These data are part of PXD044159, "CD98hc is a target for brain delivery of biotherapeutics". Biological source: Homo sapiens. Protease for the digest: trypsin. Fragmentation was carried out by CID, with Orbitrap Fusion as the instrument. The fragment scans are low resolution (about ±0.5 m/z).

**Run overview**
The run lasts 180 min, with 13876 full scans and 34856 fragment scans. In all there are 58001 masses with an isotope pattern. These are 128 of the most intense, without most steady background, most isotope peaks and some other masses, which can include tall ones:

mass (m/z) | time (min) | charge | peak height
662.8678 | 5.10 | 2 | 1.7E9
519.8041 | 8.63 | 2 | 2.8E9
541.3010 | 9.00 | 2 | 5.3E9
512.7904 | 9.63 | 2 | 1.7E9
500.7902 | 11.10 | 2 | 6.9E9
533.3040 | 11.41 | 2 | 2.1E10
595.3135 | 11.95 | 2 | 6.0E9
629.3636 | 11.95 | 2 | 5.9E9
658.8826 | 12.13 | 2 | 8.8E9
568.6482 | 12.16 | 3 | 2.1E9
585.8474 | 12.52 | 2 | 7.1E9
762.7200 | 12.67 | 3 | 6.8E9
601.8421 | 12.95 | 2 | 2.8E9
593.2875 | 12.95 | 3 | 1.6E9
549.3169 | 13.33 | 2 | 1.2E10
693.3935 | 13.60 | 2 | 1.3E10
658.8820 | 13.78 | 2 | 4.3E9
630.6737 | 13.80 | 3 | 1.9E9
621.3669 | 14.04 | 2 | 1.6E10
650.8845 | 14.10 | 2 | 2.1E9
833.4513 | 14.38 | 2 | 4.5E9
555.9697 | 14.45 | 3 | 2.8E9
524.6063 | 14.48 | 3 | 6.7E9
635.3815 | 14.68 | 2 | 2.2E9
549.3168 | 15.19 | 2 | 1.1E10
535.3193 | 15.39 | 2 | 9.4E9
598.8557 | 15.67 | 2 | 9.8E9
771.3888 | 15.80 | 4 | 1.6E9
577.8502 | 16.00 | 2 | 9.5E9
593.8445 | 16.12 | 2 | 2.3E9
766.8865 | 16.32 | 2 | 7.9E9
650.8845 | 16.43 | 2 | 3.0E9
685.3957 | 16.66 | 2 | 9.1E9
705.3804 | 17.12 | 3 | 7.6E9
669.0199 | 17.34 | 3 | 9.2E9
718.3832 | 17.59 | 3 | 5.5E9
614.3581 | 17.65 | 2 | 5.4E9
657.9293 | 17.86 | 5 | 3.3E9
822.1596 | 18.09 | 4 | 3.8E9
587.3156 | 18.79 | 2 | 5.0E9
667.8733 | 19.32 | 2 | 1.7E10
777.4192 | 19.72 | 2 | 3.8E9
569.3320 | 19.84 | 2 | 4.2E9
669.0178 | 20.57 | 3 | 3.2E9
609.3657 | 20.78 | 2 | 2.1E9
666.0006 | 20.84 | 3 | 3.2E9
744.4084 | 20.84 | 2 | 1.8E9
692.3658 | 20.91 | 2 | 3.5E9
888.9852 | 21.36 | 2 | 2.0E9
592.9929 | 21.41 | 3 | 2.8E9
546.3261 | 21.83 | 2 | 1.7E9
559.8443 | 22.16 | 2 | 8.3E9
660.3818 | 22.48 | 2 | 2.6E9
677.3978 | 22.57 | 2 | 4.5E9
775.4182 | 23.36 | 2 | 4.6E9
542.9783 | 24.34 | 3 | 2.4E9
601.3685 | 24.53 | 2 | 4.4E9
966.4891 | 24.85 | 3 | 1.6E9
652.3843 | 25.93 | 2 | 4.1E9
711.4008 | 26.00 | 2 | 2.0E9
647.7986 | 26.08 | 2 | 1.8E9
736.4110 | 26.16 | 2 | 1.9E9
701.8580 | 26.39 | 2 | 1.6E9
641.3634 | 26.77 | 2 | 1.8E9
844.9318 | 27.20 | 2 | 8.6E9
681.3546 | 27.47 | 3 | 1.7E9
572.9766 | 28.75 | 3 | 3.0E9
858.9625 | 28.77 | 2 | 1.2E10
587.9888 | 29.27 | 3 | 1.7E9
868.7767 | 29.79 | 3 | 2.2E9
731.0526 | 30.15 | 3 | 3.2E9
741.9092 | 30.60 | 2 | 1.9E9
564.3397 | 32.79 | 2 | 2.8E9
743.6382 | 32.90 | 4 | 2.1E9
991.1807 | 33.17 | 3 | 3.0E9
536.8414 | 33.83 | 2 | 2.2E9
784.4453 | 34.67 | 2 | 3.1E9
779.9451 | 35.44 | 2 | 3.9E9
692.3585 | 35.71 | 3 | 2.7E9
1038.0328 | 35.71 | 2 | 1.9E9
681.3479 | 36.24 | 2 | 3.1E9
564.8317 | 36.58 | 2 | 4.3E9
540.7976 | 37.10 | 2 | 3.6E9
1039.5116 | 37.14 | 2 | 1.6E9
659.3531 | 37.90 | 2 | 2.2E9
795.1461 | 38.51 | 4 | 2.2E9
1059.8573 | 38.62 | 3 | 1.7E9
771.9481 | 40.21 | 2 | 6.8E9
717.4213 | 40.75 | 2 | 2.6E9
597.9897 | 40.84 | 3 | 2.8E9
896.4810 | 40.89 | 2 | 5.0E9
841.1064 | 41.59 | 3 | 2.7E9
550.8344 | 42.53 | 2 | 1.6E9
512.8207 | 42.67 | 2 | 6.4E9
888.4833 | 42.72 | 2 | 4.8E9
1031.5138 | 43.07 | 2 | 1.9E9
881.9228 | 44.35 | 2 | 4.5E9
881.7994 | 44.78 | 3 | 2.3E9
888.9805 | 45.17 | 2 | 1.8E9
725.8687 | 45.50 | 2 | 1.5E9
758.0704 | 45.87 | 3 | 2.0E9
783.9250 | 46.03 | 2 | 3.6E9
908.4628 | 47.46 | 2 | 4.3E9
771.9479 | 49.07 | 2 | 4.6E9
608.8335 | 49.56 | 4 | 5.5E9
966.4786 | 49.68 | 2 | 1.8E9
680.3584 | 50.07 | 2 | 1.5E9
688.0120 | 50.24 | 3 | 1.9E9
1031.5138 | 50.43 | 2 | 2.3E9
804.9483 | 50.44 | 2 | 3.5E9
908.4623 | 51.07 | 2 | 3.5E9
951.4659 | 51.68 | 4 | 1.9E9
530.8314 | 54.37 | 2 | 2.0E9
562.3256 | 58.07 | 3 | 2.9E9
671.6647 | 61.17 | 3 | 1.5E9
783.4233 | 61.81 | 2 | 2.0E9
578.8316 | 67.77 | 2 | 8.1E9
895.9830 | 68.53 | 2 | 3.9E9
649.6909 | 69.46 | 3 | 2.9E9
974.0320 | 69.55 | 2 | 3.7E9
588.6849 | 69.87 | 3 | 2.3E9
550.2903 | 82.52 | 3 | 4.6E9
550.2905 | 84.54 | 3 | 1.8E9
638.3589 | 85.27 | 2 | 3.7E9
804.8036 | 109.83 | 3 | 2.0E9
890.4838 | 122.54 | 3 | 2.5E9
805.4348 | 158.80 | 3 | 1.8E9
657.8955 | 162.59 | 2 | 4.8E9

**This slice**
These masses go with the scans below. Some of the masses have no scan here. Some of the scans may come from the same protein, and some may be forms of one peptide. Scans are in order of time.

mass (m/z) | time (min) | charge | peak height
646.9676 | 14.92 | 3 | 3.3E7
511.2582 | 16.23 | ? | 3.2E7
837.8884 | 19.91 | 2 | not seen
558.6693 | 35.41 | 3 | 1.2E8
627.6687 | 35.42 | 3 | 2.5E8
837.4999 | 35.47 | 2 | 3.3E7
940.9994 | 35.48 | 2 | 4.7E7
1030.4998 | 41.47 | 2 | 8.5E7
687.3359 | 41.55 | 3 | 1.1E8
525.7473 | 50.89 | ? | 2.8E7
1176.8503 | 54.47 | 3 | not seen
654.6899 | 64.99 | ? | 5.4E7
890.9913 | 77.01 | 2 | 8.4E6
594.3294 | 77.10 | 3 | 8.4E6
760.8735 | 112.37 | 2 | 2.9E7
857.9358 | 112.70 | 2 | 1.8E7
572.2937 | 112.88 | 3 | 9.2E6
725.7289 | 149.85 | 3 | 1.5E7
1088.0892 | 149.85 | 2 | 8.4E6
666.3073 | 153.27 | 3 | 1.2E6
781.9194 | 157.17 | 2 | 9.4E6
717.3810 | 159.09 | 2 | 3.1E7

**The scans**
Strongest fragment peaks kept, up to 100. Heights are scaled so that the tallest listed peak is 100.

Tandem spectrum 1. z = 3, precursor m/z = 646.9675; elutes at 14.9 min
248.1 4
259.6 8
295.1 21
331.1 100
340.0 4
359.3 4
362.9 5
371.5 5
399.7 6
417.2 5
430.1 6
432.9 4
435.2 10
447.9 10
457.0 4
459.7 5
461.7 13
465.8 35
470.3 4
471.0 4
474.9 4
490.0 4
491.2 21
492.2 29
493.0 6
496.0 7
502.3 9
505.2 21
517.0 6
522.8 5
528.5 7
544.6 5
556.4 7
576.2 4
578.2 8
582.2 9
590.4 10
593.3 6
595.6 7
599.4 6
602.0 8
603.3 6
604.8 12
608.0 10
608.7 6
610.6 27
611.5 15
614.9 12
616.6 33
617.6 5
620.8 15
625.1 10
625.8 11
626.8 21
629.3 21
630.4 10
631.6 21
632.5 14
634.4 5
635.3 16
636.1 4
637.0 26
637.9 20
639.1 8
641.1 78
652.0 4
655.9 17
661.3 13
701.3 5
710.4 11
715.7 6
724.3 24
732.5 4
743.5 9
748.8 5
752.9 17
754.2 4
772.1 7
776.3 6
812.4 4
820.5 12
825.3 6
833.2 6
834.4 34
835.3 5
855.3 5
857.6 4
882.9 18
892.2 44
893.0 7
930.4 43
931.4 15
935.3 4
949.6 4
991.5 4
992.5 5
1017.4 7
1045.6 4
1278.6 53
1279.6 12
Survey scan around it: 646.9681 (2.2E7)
Peak identities: 435.2 [y3], 492.2 [y4], 629.3 [y5], 776.3 [y6], 930.4 [y8], 465.8 [y8 2+], 1017.4 [y9], 1278.6 [y11], 661.3 [b3], 331.1 [b3 2+], 461.7 [b5 2+], 505.2 [b6 2+], 582.2 [b8 2+], 655.9 [b9 2+], 724.3 [b10 2+], 752.9 [b11 2+], 502.3 [b11 3+], 834.4 [b12 2+], 882.9 [b13 2+], 641.1 [parent-H2O 3+], 493.0 [y4 M+1], 630.4 [y5 M+1], 931.4 [y8 M+1], 1279.6 [y11 M+1]
Candidate: [+229.1629]-RC[+57.0215]DTC[+57.0215]SPGFHGYPR (confidence 0.99)
Source protein: Laminin subunit alpha-5 (LAMA5, O15230)

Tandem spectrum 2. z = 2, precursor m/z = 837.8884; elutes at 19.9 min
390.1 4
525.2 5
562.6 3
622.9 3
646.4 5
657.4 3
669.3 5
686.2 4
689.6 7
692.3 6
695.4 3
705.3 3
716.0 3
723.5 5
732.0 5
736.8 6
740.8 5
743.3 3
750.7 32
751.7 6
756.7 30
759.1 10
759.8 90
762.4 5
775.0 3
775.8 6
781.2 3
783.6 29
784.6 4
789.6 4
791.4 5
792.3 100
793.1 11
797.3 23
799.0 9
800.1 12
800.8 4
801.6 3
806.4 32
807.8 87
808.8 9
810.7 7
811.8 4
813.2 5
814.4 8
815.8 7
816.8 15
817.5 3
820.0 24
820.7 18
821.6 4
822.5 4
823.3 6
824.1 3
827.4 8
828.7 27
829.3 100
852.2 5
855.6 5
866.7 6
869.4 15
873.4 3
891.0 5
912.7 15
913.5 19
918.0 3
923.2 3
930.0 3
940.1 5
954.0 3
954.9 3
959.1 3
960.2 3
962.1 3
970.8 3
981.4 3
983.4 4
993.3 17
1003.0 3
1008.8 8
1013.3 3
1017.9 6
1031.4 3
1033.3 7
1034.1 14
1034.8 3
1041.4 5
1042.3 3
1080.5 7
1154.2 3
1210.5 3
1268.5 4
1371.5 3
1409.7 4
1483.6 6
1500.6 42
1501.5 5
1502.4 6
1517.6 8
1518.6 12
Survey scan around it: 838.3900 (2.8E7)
Peak identities: 806.4 [y7], 390.1 [b1], 869.4 [b4], 1080.5 [b6], 1371.5 [b9], 1500.6 [b10], 750.7 [b10 2+], 692.3 [y6-NH3], 1268.5 [y10-NH3], 695.4 [b3-H2O], 1210.5 [b7-NH3], 1483.6 [b10-NH3], 525.2 [a2], 829.3 [parent-H2O 2+], 1501.5 [b10 M+1]
Candidate: [+229.1629]-C[+57.0215]YC[+57.0215]RPNFSGER (confidence 0.99)
Source protein: Laminin subunit alpha-5 (LAMA5, O15230)

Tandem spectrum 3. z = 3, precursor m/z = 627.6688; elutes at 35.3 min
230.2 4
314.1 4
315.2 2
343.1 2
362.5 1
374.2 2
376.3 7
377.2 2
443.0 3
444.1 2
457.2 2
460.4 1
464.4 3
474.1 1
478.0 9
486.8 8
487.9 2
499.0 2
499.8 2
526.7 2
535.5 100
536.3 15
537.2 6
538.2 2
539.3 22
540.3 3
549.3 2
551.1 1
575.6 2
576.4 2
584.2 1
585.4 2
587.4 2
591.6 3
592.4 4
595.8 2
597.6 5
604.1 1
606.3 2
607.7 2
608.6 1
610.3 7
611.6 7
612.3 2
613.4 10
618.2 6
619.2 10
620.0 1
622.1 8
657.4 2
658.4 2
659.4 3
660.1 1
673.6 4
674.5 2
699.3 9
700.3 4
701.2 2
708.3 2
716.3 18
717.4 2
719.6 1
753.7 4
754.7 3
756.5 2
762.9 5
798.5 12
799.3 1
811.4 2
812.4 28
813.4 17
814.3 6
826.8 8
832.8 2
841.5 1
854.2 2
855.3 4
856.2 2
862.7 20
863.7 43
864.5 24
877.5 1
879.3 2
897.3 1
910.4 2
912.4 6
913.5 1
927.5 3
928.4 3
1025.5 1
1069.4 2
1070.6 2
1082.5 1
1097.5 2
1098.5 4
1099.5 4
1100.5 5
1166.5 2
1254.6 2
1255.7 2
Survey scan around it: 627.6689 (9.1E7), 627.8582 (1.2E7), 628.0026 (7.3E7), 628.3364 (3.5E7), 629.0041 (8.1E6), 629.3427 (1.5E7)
Peak identities: 376.3 [y1], 699.3 [y3], 812.4 [y4], 927.5 [y5], 1254.6 [y8], 478.0 [b7 2+], 535.5 [b8 2+], 610.3 [b4-NH3], 619.2 [y8-H2O 2+ or y8-NH3 2+], 377.2 [y1 M+1], 700.3 [y3 M+1], 813.4 [y4 M+1]
Candidate: [+229.1629]-GSPRPTEDLYC[+57.0215]K[+229.1629] (confidence 0.99)
Source protein: Laminin subunit alpha-5 (LAMA5, O15230)

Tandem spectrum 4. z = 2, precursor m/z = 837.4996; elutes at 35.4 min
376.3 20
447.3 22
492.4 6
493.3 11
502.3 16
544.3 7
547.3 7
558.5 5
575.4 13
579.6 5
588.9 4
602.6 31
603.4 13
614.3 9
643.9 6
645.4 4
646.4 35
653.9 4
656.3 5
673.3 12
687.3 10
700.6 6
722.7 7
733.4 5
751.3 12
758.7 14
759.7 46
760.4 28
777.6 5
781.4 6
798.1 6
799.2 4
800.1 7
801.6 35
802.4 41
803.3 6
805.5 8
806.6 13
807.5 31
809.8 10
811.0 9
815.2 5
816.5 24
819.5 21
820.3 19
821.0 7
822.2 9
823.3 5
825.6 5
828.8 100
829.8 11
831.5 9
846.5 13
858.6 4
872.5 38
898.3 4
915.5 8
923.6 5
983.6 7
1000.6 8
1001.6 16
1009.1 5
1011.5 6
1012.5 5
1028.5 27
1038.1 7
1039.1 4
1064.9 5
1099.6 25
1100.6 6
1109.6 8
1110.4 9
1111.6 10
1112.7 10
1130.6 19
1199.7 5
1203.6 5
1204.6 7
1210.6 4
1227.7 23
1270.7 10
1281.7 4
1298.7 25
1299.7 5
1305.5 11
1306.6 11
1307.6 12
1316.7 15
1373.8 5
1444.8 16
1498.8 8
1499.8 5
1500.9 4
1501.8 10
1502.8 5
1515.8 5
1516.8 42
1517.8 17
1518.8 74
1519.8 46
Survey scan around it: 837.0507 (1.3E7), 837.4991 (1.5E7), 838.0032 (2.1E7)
Peak identities: 376.3 [y1], 447.3 [y2], 575.4 [y3], 646.4 [y4], 759.7 [y5], 872.5 [y6], 1001.6 [y7], 1130.6 [y8], 643.9 [y9 2+], 1373.8 [y10], 544.3 [b3], 673.3 [b4], 802.4 [b5], 915.5 [b6], 1028.5 [b7], 1099.6 [b8], 1227.7 [b9], 614.3 [b9 2+], 1298.7 [b10], 983.6 [y7-H2O], 656.3 [b4-NH3], 1011.5 [b7-NH3], 1210.6 [b9-NH3], 1281.7 [b10-NH3], 645.4 [a4], 1000.6 [a7], 1199.7 [a9], 1270.7 [a10], 828.8 [parent-H2O 2+], 803.3 [b5 M+1], 1100.6 [b8 M+1], 1299.7 [b10 M+1]
Candidate: [+229.1629]-ASREEILAQAK[+229.1629] (confidence 0.99)
Source protein: Myosin-9 (MYH9, P35579)

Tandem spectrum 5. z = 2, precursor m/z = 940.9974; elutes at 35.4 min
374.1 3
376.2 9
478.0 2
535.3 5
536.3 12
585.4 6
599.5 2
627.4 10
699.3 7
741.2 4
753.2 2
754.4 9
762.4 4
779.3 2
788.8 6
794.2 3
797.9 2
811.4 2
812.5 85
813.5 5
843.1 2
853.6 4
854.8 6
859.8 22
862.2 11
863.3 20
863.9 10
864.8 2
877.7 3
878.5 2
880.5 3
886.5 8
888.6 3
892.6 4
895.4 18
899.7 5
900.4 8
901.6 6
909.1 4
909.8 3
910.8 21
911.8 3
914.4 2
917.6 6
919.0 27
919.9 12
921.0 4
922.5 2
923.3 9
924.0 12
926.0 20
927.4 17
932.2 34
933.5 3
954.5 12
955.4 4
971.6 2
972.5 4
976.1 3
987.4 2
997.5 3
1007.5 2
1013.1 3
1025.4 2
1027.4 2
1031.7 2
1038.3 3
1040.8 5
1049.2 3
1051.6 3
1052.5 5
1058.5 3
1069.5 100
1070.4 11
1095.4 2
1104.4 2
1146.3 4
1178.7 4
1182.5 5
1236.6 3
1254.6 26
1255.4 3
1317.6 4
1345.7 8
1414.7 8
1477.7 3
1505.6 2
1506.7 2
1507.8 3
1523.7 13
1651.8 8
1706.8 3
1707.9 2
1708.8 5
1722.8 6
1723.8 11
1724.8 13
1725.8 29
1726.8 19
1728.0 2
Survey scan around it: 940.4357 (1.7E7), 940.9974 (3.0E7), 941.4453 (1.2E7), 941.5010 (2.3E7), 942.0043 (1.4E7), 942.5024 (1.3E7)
The same neutral mass as scan 3, in a different charge state and at about the same time. Shared peaks include that scan's y1, y3, y4, y5 and y8.
Peak identities: 376.2 [y1], 536.3 [y2], 699.3 [y3], 812.5 [y4], 927.4 [y5], 1254.6 [y8], 1507.8 [y10], 754.4 [y10 2+], 797.9 [y11 2+], 374.1 [b2], 627.4 [b4], 954.5 [b7], 1069.5 [b8], 1182.5 [b9], 1345.7 [b10], 1505.6 [b11], 1236.6 [y8-H2O], 1051.6 [b8-H2O], 1052.5 [b8-NH3], 1477.7 [a11], 932.2 [parent-H2O 2+], 813.5 [y4 M+1], 955.4 [b7 M+1], 1070.4 [b8 M+1], 1255.4 [y8 M+1], 1506.7 [b11 M+1]
Candidate: [+229.1629]-GSPRPTEDLYC[+57.0215]K[+229.1629] (confidence 0.99)
Source protein: Laminin subunit alpha-5 (LAMA5, O15230)

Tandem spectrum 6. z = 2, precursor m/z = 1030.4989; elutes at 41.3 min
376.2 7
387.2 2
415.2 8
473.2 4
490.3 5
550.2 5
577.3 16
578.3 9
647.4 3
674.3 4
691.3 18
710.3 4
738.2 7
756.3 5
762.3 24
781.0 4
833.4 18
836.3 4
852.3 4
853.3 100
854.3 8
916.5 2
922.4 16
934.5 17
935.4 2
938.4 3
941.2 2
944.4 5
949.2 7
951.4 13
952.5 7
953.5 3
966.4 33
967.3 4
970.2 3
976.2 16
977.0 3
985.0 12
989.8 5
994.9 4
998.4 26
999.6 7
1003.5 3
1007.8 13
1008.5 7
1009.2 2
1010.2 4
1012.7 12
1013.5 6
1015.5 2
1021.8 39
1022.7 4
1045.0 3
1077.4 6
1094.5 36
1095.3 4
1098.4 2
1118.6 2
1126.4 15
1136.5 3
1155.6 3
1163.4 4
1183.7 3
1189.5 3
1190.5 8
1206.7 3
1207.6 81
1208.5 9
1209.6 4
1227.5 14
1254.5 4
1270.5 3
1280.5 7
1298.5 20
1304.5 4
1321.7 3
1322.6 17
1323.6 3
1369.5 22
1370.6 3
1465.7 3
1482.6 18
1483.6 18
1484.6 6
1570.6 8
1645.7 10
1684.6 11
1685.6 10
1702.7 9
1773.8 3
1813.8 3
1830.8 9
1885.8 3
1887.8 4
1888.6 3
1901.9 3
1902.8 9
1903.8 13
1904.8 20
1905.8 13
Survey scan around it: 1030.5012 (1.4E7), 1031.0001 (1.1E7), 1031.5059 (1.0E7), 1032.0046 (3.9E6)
Peak identities: 376.2 [y1], 490.3 [y2], 577.3 [y3], 691.3 [y4], 762.3 [y5], 833.4 [y6], 934.5 [y7], 1094.5 [y8], 1207.6 [y9], 1322.6 [y10], 1482.6 [y11], 1645.7 [y12], 1773.8 [y13], 415.2 [b2], 738.2 [b4], 853.3 [b5], 966.4 [b6], 1126.4 [b7], 1227.5 [b8], 1298.5 [b9], 1369.5 [b10], 1570.6 [b12], 1684.6 [b13], 473.2 [y2-NH3], 674.3 [y4-NH3], 916.5 [y7-H2O], 1077.4 [y8-NH3], 1189.5 [y9-H2O], 1190.5 [y9-NH3], 1304.5 [y10-H2O], 836.3 [b5-NH3], 1280.5 [b9-H2O], 387.2 [a2], 550.2 [a3], 710.3 [a4], 938.4 [a6], 1270.5 [a9], 1021.8 [parent-H2O 2+], 854.3 [b5 M+1], 935.4 [y7 M+1], 967.3 [b6 M+1], 1095.3 [y8 M+1], 1208.5 [y9 M+1], 1323.6 [y10 M+1], 1370.6 [b10 M+1], 1685.6 [b13 M+1]
Candidate: [+229.1629]-GQYC[+57.0215]DIC[+57.0215]TAANSNK[+229.1629] (confidence 0.99)
Source protein: Laminin subunit alpha-5 (LAMA5, O15230)

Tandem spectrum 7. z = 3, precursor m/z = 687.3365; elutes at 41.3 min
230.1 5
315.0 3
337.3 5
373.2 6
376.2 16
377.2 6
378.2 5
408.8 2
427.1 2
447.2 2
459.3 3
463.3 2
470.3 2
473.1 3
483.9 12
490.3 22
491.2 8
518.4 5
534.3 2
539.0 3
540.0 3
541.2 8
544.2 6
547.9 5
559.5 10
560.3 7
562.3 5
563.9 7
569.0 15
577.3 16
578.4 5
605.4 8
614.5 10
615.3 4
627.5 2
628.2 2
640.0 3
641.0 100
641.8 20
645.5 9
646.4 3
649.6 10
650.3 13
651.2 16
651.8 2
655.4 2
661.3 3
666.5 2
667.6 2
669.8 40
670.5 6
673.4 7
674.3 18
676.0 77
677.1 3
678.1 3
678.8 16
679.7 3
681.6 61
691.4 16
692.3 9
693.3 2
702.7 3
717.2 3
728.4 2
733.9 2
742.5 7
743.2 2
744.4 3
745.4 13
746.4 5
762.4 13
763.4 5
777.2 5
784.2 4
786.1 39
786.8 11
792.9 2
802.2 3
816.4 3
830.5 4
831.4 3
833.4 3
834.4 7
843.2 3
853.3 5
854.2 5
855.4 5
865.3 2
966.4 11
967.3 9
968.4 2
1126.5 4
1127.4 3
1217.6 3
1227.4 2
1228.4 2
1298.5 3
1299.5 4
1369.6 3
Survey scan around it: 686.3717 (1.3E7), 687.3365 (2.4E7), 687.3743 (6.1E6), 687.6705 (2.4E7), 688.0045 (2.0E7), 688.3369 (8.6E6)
Same neutral mass as scan 6, at another charge and at about the same time. The peaks in common include scan 6's b9, b10, y1, y2, y3, y4, y5 and y6.
Peak identities: 376.2 [y1], 490.3 [y2], 577.3 [y3], 691.4 [y4], 762.4 [y5], 833.4 [y6], 547.9 [y8 2+], 853.3 [b5], 966.4 [b6], 483.9 [b6 2+], 1126.5 [b7], 1227.4 [b8], 614.5 [b8 2+], 1298.5 [b9], 650.3 [b9 2+], 1369.6 [b10], 786.1 [b12 2+], 673.4 [y4-H2O], 674.3 [y4-NH3], 744.4 [y5-H2O], 745.4 [y5-NH3], 816.4 [y6-NH3], 605.4 [b8-H2O 2+], 641.0 [b9-H2O 2+], 681.6 [parent-H2O 3+], 377.2 [y1 M+1], 491.2 [y2 M+1], 692.3 [y4 M+1], 746.4 [y5-NH3 M+1], 763.4 [y5 M+1], 1127.4 [b7 M+1], 1228.4 [b8 M+1]
Candidate: [+229.1629]-GQYC[+57.0215]DIC[+57.0215]TAANSNK[+229.1629] (confidence 0.99)
Source protein: Laminin subunit alpha-5 (LAMA5, O15230)

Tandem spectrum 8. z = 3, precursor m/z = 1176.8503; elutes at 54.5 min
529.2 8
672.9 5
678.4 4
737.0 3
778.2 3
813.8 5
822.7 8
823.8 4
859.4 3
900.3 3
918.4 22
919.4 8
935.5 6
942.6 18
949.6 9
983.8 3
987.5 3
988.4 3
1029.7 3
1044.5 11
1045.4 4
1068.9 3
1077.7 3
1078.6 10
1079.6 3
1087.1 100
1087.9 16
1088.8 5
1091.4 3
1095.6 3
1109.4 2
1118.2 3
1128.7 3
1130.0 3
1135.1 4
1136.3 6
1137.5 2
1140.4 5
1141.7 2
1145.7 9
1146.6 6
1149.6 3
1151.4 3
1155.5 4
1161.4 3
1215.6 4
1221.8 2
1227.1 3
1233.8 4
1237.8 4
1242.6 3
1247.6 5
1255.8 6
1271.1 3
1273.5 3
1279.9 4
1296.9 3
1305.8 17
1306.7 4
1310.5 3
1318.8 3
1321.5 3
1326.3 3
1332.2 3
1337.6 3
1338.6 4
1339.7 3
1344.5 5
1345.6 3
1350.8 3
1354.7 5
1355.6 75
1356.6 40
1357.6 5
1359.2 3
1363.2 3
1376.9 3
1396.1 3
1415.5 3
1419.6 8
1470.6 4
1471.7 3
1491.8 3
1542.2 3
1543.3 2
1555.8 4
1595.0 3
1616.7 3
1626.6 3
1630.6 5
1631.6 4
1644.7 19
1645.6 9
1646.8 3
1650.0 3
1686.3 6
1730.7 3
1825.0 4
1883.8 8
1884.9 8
Peak identities: 859.4 [y4], 987.5 [y5], 1044.5 [y6], 1145.7 [y7], 1355.6 [y9], 1630.6 [y11], 1883.8 [y14], 942.6 [y14 2+], 1305.8 [y21 2+], 1363.2 [y22 2+], 918.4 [b5], 1215.6 [b7], 1344.5 [b8], 1415.5 [b9], 1644.7 [b12], 949.6 [b15 2+], 1087.1 [b17 2+], 1242.6 [b20 2+], 1271.1 [b21 2+], 822.7 [b12 2+ or b20-H2O 3+], 919.4 [b5 M+1], 1045.4 [y6 M+1], 1146.6 [y7 M+1], 1345.6 [b8 M+1], 1356.6 [y9 M+1], 1631.6 [y11 M+1], 1645.6 [b12 M+1], 1884.9 [y14 M+1]
Candidate: [+229.1629]-C[+57.0215]RPC[+57.0215]DC[+57.0215]HEAGTAPGVC[+57.0215]DPLTGQC[+57.0215]YC[+57.0215]K[+229.1629] selected as M+1 (confidence 0.90); else [+229.1629]-C[+57.0215]RPC[+57.0215]DC[+57.0215]HEAGTAPGVC[+57.0215]DPLTGQ[+0.9840]C[+57.0215]YC[+57.0215]K[+229.1629] (confidence 0.05)
A deamidated peptide is hard to tell from a heavier isotope of the unmodified one.
Source protein: Laminin subunit alpha-5 (LAMA5, O15230)

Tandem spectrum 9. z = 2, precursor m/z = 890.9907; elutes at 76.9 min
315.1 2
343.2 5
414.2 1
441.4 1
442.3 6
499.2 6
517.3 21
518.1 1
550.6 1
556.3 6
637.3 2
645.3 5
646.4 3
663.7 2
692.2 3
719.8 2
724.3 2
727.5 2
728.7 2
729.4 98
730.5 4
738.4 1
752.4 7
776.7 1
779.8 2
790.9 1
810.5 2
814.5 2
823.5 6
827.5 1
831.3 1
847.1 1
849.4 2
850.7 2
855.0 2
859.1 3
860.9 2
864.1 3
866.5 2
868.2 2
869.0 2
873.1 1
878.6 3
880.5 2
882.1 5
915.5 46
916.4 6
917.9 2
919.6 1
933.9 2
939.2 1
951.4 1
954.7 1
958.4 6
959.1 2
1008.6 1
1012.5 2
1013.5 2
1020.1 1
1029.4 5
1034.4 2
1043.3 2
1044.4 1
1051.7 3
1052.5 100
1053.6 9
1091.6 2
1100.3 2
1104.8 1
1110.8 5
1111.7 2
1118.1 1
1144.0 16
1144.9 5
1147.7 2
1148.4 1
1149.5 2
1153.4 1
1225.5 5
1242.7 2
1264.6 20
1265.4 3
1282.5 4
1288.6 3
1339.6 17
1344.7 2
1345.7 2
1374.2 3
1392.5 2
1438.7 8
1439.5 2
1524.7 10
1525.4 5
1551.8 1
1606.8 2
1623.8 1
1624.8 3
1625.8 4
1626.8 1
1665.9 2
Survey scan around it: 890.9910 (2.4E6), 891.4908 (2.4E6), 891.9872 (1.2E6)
Peak identities: 517.3 [y4], 729.4 [y6], 958.4 [y9], 1029.4 [y10], 1225.5 [y12], 1282.5 [y13], 1339.6 [y14], 1438.7 [y15], 343.2 [b1], 442.3 [b2], 556.3 [b4], 752.4 [b6], 823.5 [b7], 1052.5 [b10], 1149.5 [b11], 1264.6 [b12], 1606.8 [b15], 882.1 [parent-H2O 2+], 518.1 [y4 M+1], 730.5 [y6 M+1], 1053.6 [b10 M+1], 1265.4 [b12 M+1], 1439.5 [y15 M+1]
Candidate: [+229.1629]-LVGGPVAGGDPN[+0.9840]QTIR (confidence 0.98)
Source protein: Laminin subunit alpha-5 (LAMA5, O15230)

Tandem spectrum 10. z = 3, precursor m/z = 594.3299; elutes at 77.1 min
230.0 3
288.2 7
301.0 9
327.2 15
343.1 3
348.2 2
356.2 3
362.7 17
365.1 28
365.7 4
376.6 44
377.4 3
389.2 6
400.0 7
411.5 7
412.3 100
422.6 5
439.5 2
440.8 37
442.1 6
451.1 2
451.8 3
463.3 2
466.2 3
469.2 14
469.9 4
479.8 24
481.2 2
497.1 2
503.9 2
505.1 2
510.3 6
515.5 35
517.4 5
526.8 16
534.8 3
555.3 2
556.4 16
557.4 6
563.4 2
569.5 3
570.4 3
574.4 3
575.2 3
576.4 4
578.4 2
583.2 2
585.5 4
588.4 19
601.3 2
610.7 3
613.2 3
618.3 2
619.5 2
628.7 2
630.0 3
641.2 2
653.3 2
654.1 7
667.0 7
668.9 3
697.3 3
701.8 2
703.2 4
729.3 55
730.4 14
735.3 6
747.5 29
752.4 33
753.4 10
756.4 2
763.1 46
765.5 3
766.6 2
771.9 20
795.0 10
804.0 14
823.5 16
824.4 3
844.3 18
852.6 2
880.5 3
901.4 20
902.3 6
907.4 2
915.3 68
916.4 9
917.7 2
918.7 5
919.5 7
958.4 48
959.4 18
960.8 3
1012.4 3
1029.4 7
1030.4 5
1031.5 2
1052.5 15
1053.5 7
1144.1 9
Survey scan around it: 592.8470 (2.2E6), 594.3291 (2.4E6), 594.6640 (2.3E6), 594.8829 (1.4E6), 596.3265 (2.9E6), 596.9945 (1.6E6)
The same neutral mass as scan 9, at another charge and at about the same time. Recurring here: scan 9's b4, b6, b7, b10, y6, y9 and y10.
Peak identities: 288.2 [y2], 389.2 [y3], 729.3 [y6], 365.1 [y6 2+], 844.3 [y7], 901.4 [y8], 451.1 [y8 2+], 958.4 [y9], 479.8 [y9 2+], 1029.4 [y10], 515.5 [y10 2+], 556.4 [b4], 653.3 [b5], 327.2 [b5 2+], 752.4 [b6], 823.5 [b7], 412.3 [b7 2+], 880.5 [b8], 440.8 [b8 2+], 469.2 [b9 2+], 1052.5 [b10], 526.8 [b10 2+], 747.5 [b14 2+], 804.0 [b15 2+], 481.2 [b3-H2O], 919.5 [b9-H2O], 795.0 [b15-H2O 2+], 588.4 [parent-H2O 3+], 557.4 [b4 M+1], 730.4 [y6 M+1], 753.4 [b6 M+1], 824.4 [b7 M+1], 902.3 [y8 M+1], 959.4 [y9 M+1], 1030.4 [y10 M+1], 1053.5 [b10 M+1]
Candidate: [+229.1629]-LVGGPVAGGDPN[+0.9840]QTIR (confidence 0.80); else [+229.1629]-LVGGPVAGGDPNQ[+0.9840]TIR (confidence 0.15)
Too few site-determining ions to place the modification firmly.
Source protein: Laminin subunit alpha-5 (LAMA5, O15230)

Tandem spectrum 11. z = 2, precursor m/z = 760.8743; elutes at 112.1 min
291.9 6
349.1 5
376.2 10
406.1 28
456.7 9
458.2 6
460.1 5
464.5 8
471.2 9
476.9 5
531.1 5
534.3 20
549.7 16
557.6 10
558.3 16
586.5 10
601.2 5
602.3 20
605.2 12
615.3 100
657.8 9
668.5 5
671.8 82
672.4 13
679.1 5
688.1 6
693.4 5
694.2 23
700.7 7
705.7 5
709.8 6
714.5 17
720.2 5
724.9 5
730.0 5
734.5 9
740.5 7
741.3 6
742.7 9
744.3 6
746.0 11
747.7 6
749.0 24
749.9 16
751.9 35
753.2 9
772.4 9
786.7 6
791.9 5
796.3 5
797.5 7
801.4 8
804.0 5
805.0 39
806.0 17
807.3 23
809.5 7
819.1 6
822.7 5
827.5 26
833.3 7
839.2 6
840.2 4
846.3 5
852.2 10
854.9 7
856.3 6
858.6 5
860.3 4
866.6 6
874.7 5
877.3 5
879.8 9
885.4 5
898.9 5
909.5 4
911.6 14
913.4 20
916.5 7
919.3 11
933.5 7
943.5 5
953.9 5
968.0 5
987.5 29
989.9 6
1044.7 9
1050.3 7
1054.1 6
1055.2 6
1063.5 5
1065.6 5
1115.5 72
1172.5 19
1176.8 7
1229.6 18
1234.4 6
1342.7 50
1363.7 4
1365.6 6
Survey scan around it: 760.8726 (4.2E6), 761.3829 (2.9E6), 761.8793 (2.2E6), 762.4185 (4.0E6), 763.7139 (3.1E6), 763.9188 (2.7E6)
Peak identities: 349.1 [y3], 406.1 [y4], 534.3 [y6], 694.2 [y7], 807.3 [y8], 1050.3 [y10], 1234.4 [y12], 471.2 [b3], 827.5 [b6], 987.5 [b7], 1115.5 [b9], 1172.5 [b10], 1229.6 [b11], 1342.7 [b12], 809.5 [b6-H2O], 558.3 [a4], 751.9 [parent-H2O 2+]
Candidate: [+229.1629]-GALDQLC[+57.0215]GAGGLC[+57.0215] (confidence 0.99)
Source protein: Laminin subunit alpha-5 (LAMA5, O15230)

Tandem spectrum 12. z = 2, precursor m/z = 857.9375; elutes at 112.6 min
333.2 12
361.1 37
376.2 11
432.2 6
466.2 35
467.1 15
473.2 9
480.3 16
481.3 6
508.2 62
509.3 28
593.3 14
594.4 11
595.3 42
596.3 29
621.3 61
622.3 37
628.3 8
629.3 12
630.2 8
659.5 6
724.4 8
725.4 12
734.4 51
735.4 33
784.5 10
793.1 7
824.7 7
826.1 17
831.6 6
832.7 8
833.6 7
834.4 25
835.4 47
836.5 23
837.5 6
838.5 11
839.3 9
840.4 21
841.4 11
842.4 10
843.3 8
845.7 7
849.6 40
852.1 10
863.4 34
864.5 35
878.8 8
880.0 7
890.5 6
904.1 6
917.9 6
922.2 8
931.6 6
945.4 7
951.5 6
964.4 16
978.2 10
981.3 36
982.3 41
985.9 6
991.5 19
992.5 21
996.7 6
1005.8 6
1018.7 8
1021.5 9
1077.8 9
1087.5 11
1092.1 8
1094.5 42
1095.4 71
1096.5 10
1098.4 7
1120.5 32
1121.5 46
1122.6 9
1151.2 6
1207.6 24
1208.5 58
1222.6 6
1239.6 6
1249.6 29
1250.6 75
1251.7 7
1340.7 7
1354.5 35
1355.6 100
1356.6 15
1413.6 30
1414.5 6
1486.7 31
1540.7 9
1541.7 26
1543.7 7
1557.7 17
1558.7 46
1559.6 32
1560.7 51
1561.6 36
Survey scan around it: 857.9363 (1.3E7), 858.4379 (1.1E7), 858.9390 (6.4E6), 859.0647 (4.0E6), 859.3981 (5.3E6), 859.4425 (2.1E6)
Peak identities: 466.2 [y3], 595.3 [y4], 981.3 [y7], 1094.5 [y8], 1207.6 [y9], 1354.5 [y10], 361.1 [b1], 508.2 [b2], 621.3 [b3], 734.4 [b4], 863.4 [b5], 991.5 [b6], 1120.5 [b7], 1249.6 [b8], 1540.7 [b10], 834.4 [y6-H2O], 964.4 [y7-NH3], 333.2 [a1], 480.3 [a2], 593.3 [a3], 467.1 [y3 M+1], 509.3 [b2 M+1]
Candidate: [+229.1629]-MFILEQEEYQR (confidence 0.99)
Source protein: Myosin-9 (MYH9, P35579) (or a close relative)

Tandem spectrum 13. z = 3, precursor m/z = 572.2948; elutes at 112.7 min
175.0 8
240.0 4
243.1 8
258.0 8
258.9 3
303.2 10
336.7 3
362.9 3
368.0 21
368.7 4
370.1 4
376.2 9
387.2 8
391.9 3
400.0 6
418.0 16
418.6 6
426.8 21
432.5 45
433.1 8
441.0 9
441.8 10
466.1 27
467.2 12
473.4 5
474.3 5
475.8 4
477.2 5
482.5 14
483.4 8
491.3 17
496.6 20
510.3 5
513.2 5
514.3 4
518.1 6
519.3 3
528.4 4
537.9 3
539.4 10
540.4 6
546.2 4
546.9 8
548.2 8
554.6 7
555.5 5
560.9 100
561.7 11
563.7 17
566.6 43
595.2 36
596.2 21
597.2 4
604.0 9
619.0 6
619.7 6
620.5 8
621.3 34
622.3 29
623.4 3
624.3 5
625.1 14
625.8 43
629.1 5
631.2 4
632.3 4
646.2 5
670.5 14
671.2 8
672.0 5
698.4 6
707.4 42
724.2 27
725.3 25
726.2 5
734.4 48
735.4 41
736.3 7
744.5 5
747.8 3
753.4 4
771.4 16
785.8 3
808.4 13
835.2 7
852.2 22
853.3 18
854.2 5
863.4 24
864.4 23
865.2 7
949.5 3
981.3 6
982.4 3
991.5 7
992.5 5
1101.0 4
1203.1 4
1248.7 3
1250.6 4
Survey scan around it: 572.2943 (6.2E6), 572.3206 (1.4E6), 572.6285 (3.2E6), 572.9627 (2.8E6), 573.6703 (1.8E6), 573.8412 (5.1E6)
Same neutral mass as scan 12, at another charge and at about the same time. The peaks in common include scan 12's b3, b4, b5, b6, y3, y4 and y7.
Peak identities: 175.0 [y1], 303.2 [y2], 466.1 [y3], 595.2 [y4], 724.2 [y5], 852.2 [y6], 426.8 [y6 2+], 981.3 [y7], 491.3 [y7 2+], 548.2 [y8 2+], 604.0 [y9 2+], 621.3 [b3], 734.4 [b4], 863.4 [b5], 432.5 [b5 2+], 991.5 [b6], 496.6 [b6 2+], 560.9 [b7 2+], 625.8 [b8 2+], 771.4 [b10 2+], 566.6 [parent-H2O 3+], 982.4 [y7 M+1], 992.5 [b6 M+1]
Candidate: [+229.1629]-MFILEQEEYQR (confidence 0.99)
Source protein: Myosin-9 (MYH9, P35579) (or a close relative)

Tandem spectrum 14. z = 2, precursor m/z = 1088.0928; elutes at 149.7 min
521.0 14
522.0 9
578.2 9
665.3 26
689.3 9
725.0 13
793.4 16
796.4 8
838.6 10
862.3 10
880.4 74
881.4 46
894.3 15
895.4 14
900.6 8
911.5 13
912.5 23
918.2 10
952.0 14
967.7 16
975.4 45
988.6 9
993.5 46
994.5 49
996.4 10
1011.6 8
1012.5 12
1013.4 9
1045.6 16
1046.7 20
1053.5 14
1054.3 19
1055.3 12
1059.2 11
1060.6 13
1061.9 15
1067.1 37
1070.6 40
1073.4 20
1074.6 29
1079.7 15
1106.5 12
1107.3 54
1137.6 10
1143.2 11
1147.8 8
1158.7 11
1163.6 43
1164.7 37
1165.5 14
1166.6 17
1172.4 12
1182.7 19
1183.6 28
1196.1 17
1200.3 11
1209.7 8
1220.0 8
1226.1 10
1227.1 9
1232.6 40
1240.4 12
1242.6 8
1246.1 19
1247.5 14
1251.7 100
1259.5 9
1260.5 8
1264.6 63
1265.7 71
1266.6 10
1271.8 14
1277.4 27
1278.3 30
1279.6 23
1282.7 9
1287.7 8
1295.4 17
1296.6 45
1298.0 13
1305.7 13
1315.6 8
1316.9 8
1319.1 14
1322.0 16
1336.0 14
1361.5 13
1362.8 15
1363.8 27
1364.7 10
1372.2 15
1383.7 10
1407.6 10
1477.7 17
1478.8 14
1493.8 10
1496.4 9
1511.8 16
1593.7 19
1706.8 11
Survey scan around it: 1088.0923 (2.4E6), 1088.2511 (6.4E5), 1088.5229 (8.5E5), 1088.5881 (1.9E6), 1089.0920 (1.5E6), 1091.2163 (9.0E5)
Peak identities: 578.2 [y3], 665.3 [y4], 793.4 [y5], 880.4 [y6], 993.5 [y7], 1106.5 [y8], 1163.6 [y9], 1264.6 [y10], 1363.8 [y11], 1477.7 [y12], 911.5 [b8], 1012.5 [b9], 1182.7 [b11], 894.3 [b8-NH3], 994.5 [b9-H2O], 881.4 [y6 M+1], 1013.4 [b9 M+1], 1164.7 [y9 M+1], 1478.8 [y12 M+1]
Candidate: LQVELDNVTGLLSQSDSK[+229.1629] (confidence 0.99)
Source protein: Myosin-9 (MYH9, P35579)

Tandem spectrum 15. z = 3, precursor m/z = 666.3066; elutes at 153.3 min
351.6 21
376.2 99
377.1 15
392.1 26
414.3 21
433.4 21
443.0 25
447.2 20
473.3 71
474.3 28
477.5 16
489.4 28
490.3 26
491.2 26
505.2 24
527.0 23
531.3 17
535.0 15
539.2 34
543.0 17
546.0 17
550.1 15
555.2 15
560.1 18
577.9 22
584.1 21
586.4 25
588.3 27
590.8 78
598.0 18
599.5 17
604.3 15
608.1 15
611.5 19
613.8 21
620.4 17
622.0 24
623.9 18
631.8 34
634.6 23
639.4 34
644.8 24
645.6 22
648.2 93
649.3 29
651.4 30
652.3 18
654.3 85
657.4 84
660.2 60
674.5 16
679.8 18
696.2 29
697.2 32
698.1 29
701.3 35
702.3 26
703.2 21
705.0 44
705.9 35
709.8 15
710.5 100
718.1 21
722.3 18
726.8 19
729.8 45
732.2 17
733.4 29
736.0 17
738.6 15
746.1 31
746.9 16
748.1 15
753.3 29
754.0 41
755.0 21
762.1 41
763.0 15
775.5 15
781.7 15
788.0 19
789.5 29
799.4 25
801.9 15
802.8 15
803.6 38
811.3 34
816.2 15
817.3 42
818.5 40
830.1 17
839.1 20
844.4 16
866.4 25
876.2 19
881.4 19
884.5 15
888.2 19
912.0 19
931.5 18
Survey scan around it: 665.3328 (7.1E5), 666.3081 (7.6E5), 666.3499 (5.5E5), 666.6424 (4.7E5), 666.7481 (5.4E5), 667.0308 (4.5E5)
Peak identities: 392.1 [y3], 539.2 [y4], 817.3 [y6], 888.2 [y7], 651.4 [y11 2+], 696.2 [b4], 753.3 [b5], 866.4 [b6], 590.8 [b9 2+], 648.2 [b10 2+], 729.8 [b11 2+], 803.6 [b12 2+], 912.0 [b14 2+], 639.4 [b10-H2O 2+]
Candidate: [+229.1629]-DGFFGLDQADYFGC[+57.0215]R (confidence 0.90)
Source protein: Laminin subunit alpha-5 (LAMA5, O15230)

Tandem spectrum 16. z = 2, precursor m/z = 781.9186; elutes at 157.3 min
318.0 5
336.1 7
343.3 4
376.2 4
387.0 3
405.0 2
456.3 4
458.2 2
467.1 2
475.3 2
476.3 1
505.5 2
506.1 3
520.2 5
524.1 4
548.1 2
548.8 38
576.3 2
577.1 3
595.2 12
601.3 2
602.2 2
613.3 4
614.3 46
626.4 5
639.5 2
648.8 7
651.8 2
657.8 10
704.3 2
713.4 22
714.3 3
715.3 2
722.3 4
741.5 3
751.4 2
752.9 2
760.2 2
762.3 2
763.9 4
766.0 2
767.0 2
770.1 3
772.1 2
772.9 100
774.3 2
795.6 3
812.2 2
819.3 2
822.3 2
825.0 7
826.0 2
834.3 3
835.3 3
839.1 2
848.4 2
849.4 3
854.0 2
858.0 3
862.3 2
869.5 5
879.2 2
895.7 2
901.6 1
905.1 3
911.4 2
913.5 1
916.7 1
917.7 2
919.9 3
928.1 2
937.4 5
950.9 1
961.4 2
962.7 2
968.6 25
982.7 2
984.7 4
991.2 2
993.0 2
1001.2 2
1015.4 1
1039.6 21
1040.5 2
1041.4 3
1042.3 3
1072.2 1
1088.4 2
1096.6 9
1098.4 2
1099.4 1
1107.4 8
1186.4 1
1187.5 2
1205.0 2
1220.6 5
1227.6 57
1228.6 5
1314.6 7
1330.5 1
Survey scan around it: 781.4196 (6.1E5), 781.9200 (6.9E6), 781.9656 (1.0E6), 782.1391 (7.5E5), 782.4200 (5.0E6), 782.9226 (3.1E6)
Peak identities: 336.1 [y3], 524.1 [y5], 595.2 [y6], 822.3 [y8], 937.4 [y9], 1107.4 [y11], 1220.6 [y12], 343.3 [b1], 456.3 [b2], 626.4 [b4], 741.5 [b5], 869.5 [b6], 968.6 [b7], 1039.6 [b8], 1096.6 [b9], 1227.6 [b10], 1314.6 [b11], 318.0 [y3-H2O], 506.1 [y5-H2O], 577.1 [y6-H2O], 713.4 [a5], 772.9 [parent-H2O 2+], 1040.5 [b8 M+1], 1228.6 [b10 M+1]
Candidate: [+229.1629]-IIGLDQVAGMSET (confidence 0.99)
Source protein: Myosin-9 (MYH9, P35579)

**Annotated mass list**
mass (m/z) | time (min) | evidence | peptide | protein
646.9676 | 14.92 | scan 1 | [+229.1629]-RC[+57.0215]DTC[+57.0215]SPGFHGYPR | LAMA5
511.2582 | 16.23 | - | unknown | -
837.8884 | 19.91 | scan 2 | [+229.1629]-C[+57.0215]YC[+57.0215]RPNFSGER | LAMA5
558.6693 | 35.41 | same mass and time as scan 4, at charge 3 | [+229.1629]-ASREEILAQAK[+229.1629] | MYH9
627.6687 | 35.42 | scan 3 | [+229.1629]-GSPRPTEDLYC[+57.0215]K[+229.1629] | LAMA5
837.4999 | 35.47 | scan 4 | [+229.1629]-ASREEILAQAK[+229.1629] | MYH9
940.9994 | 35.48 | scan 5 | [+229.1629]-GSPRPTEDLYC[+57.0215]K[+229.1629] | LAMA5
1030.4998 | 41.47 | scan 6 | [+229.1629]-GQYC[+57.0215]DIC[+57.0215]TAANSNK[+229.1629] | LAMA5
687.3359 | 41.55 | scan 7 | [+229.1629]-GQYC[+57.0215]DIC[+57.0215]TAANSNK[+229.1629] | LAMA5
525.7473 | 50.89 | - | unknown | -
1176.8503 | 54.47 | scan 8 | [+229.1629]-C[+57.0215]RPC[+57.0215]DC[+57.0215]HEAGTAPGVC[+57.0215]DPLTGQC[+57.0215]YC[+57.0215]K[+229.1629] selected as M+1 | LAMA5
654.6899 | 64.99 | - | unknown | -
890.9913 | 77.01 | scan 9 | [+229.1629]-LVGGPVAGGDPN[+0.9840]QTIR | LAMA5
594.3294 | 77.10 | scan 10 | [+229.1629]-LVGGPVAGGDPN[+0.9840]QTIR (site uncertain) | LAMA5
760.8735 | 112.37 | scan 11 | [+229.1629]-GALDQLC[+57.0215]GAGGLC[+57.0215] | LAMA5
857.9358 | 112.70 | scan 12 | [+229.1629]-MFILEQEEYQR | MYH9 (or a close relative)
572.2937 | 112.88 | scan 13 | [+229.1629]-MFILEQEEYQR | MYH9 (or a close relative)
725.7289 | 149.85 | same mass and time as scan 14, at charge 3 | LQVELDNVTGLLSQSDSK[+229.1629] | MYH9
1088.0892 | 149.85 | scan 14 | LQVELDNVTGLLSQSDSK[+229.1629] | MYH9
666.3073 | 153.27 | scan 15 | [+229.1629]-DGFFGLDQADYFGC[+57.0215]R | LAMA5
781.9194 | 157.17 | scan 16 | [+229.1629]-IIGLDQVAGMSET | MYH9
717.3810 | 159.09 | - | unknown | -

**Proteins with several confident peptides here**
- Scans 1, 2, 3, 5, 6, 7, 8, 9, 10, 11 and 15: 8 peptides of Laminin subunit alpha-5 (LAMA5, O15230). These scans cover residues 72-113, 447-457, 638-650, 813-827 and 1560-1599 of its 3695 residues.
- Scans 4, 12, 13, 14 and 16: 4 peptides of Myosin-9 (MYH9, P35579). These scans cover residues 484-494, 618-630, 1278-1295 and 1659-1669 of its 1960 residues. 1 of the peptides could also come from a close relative.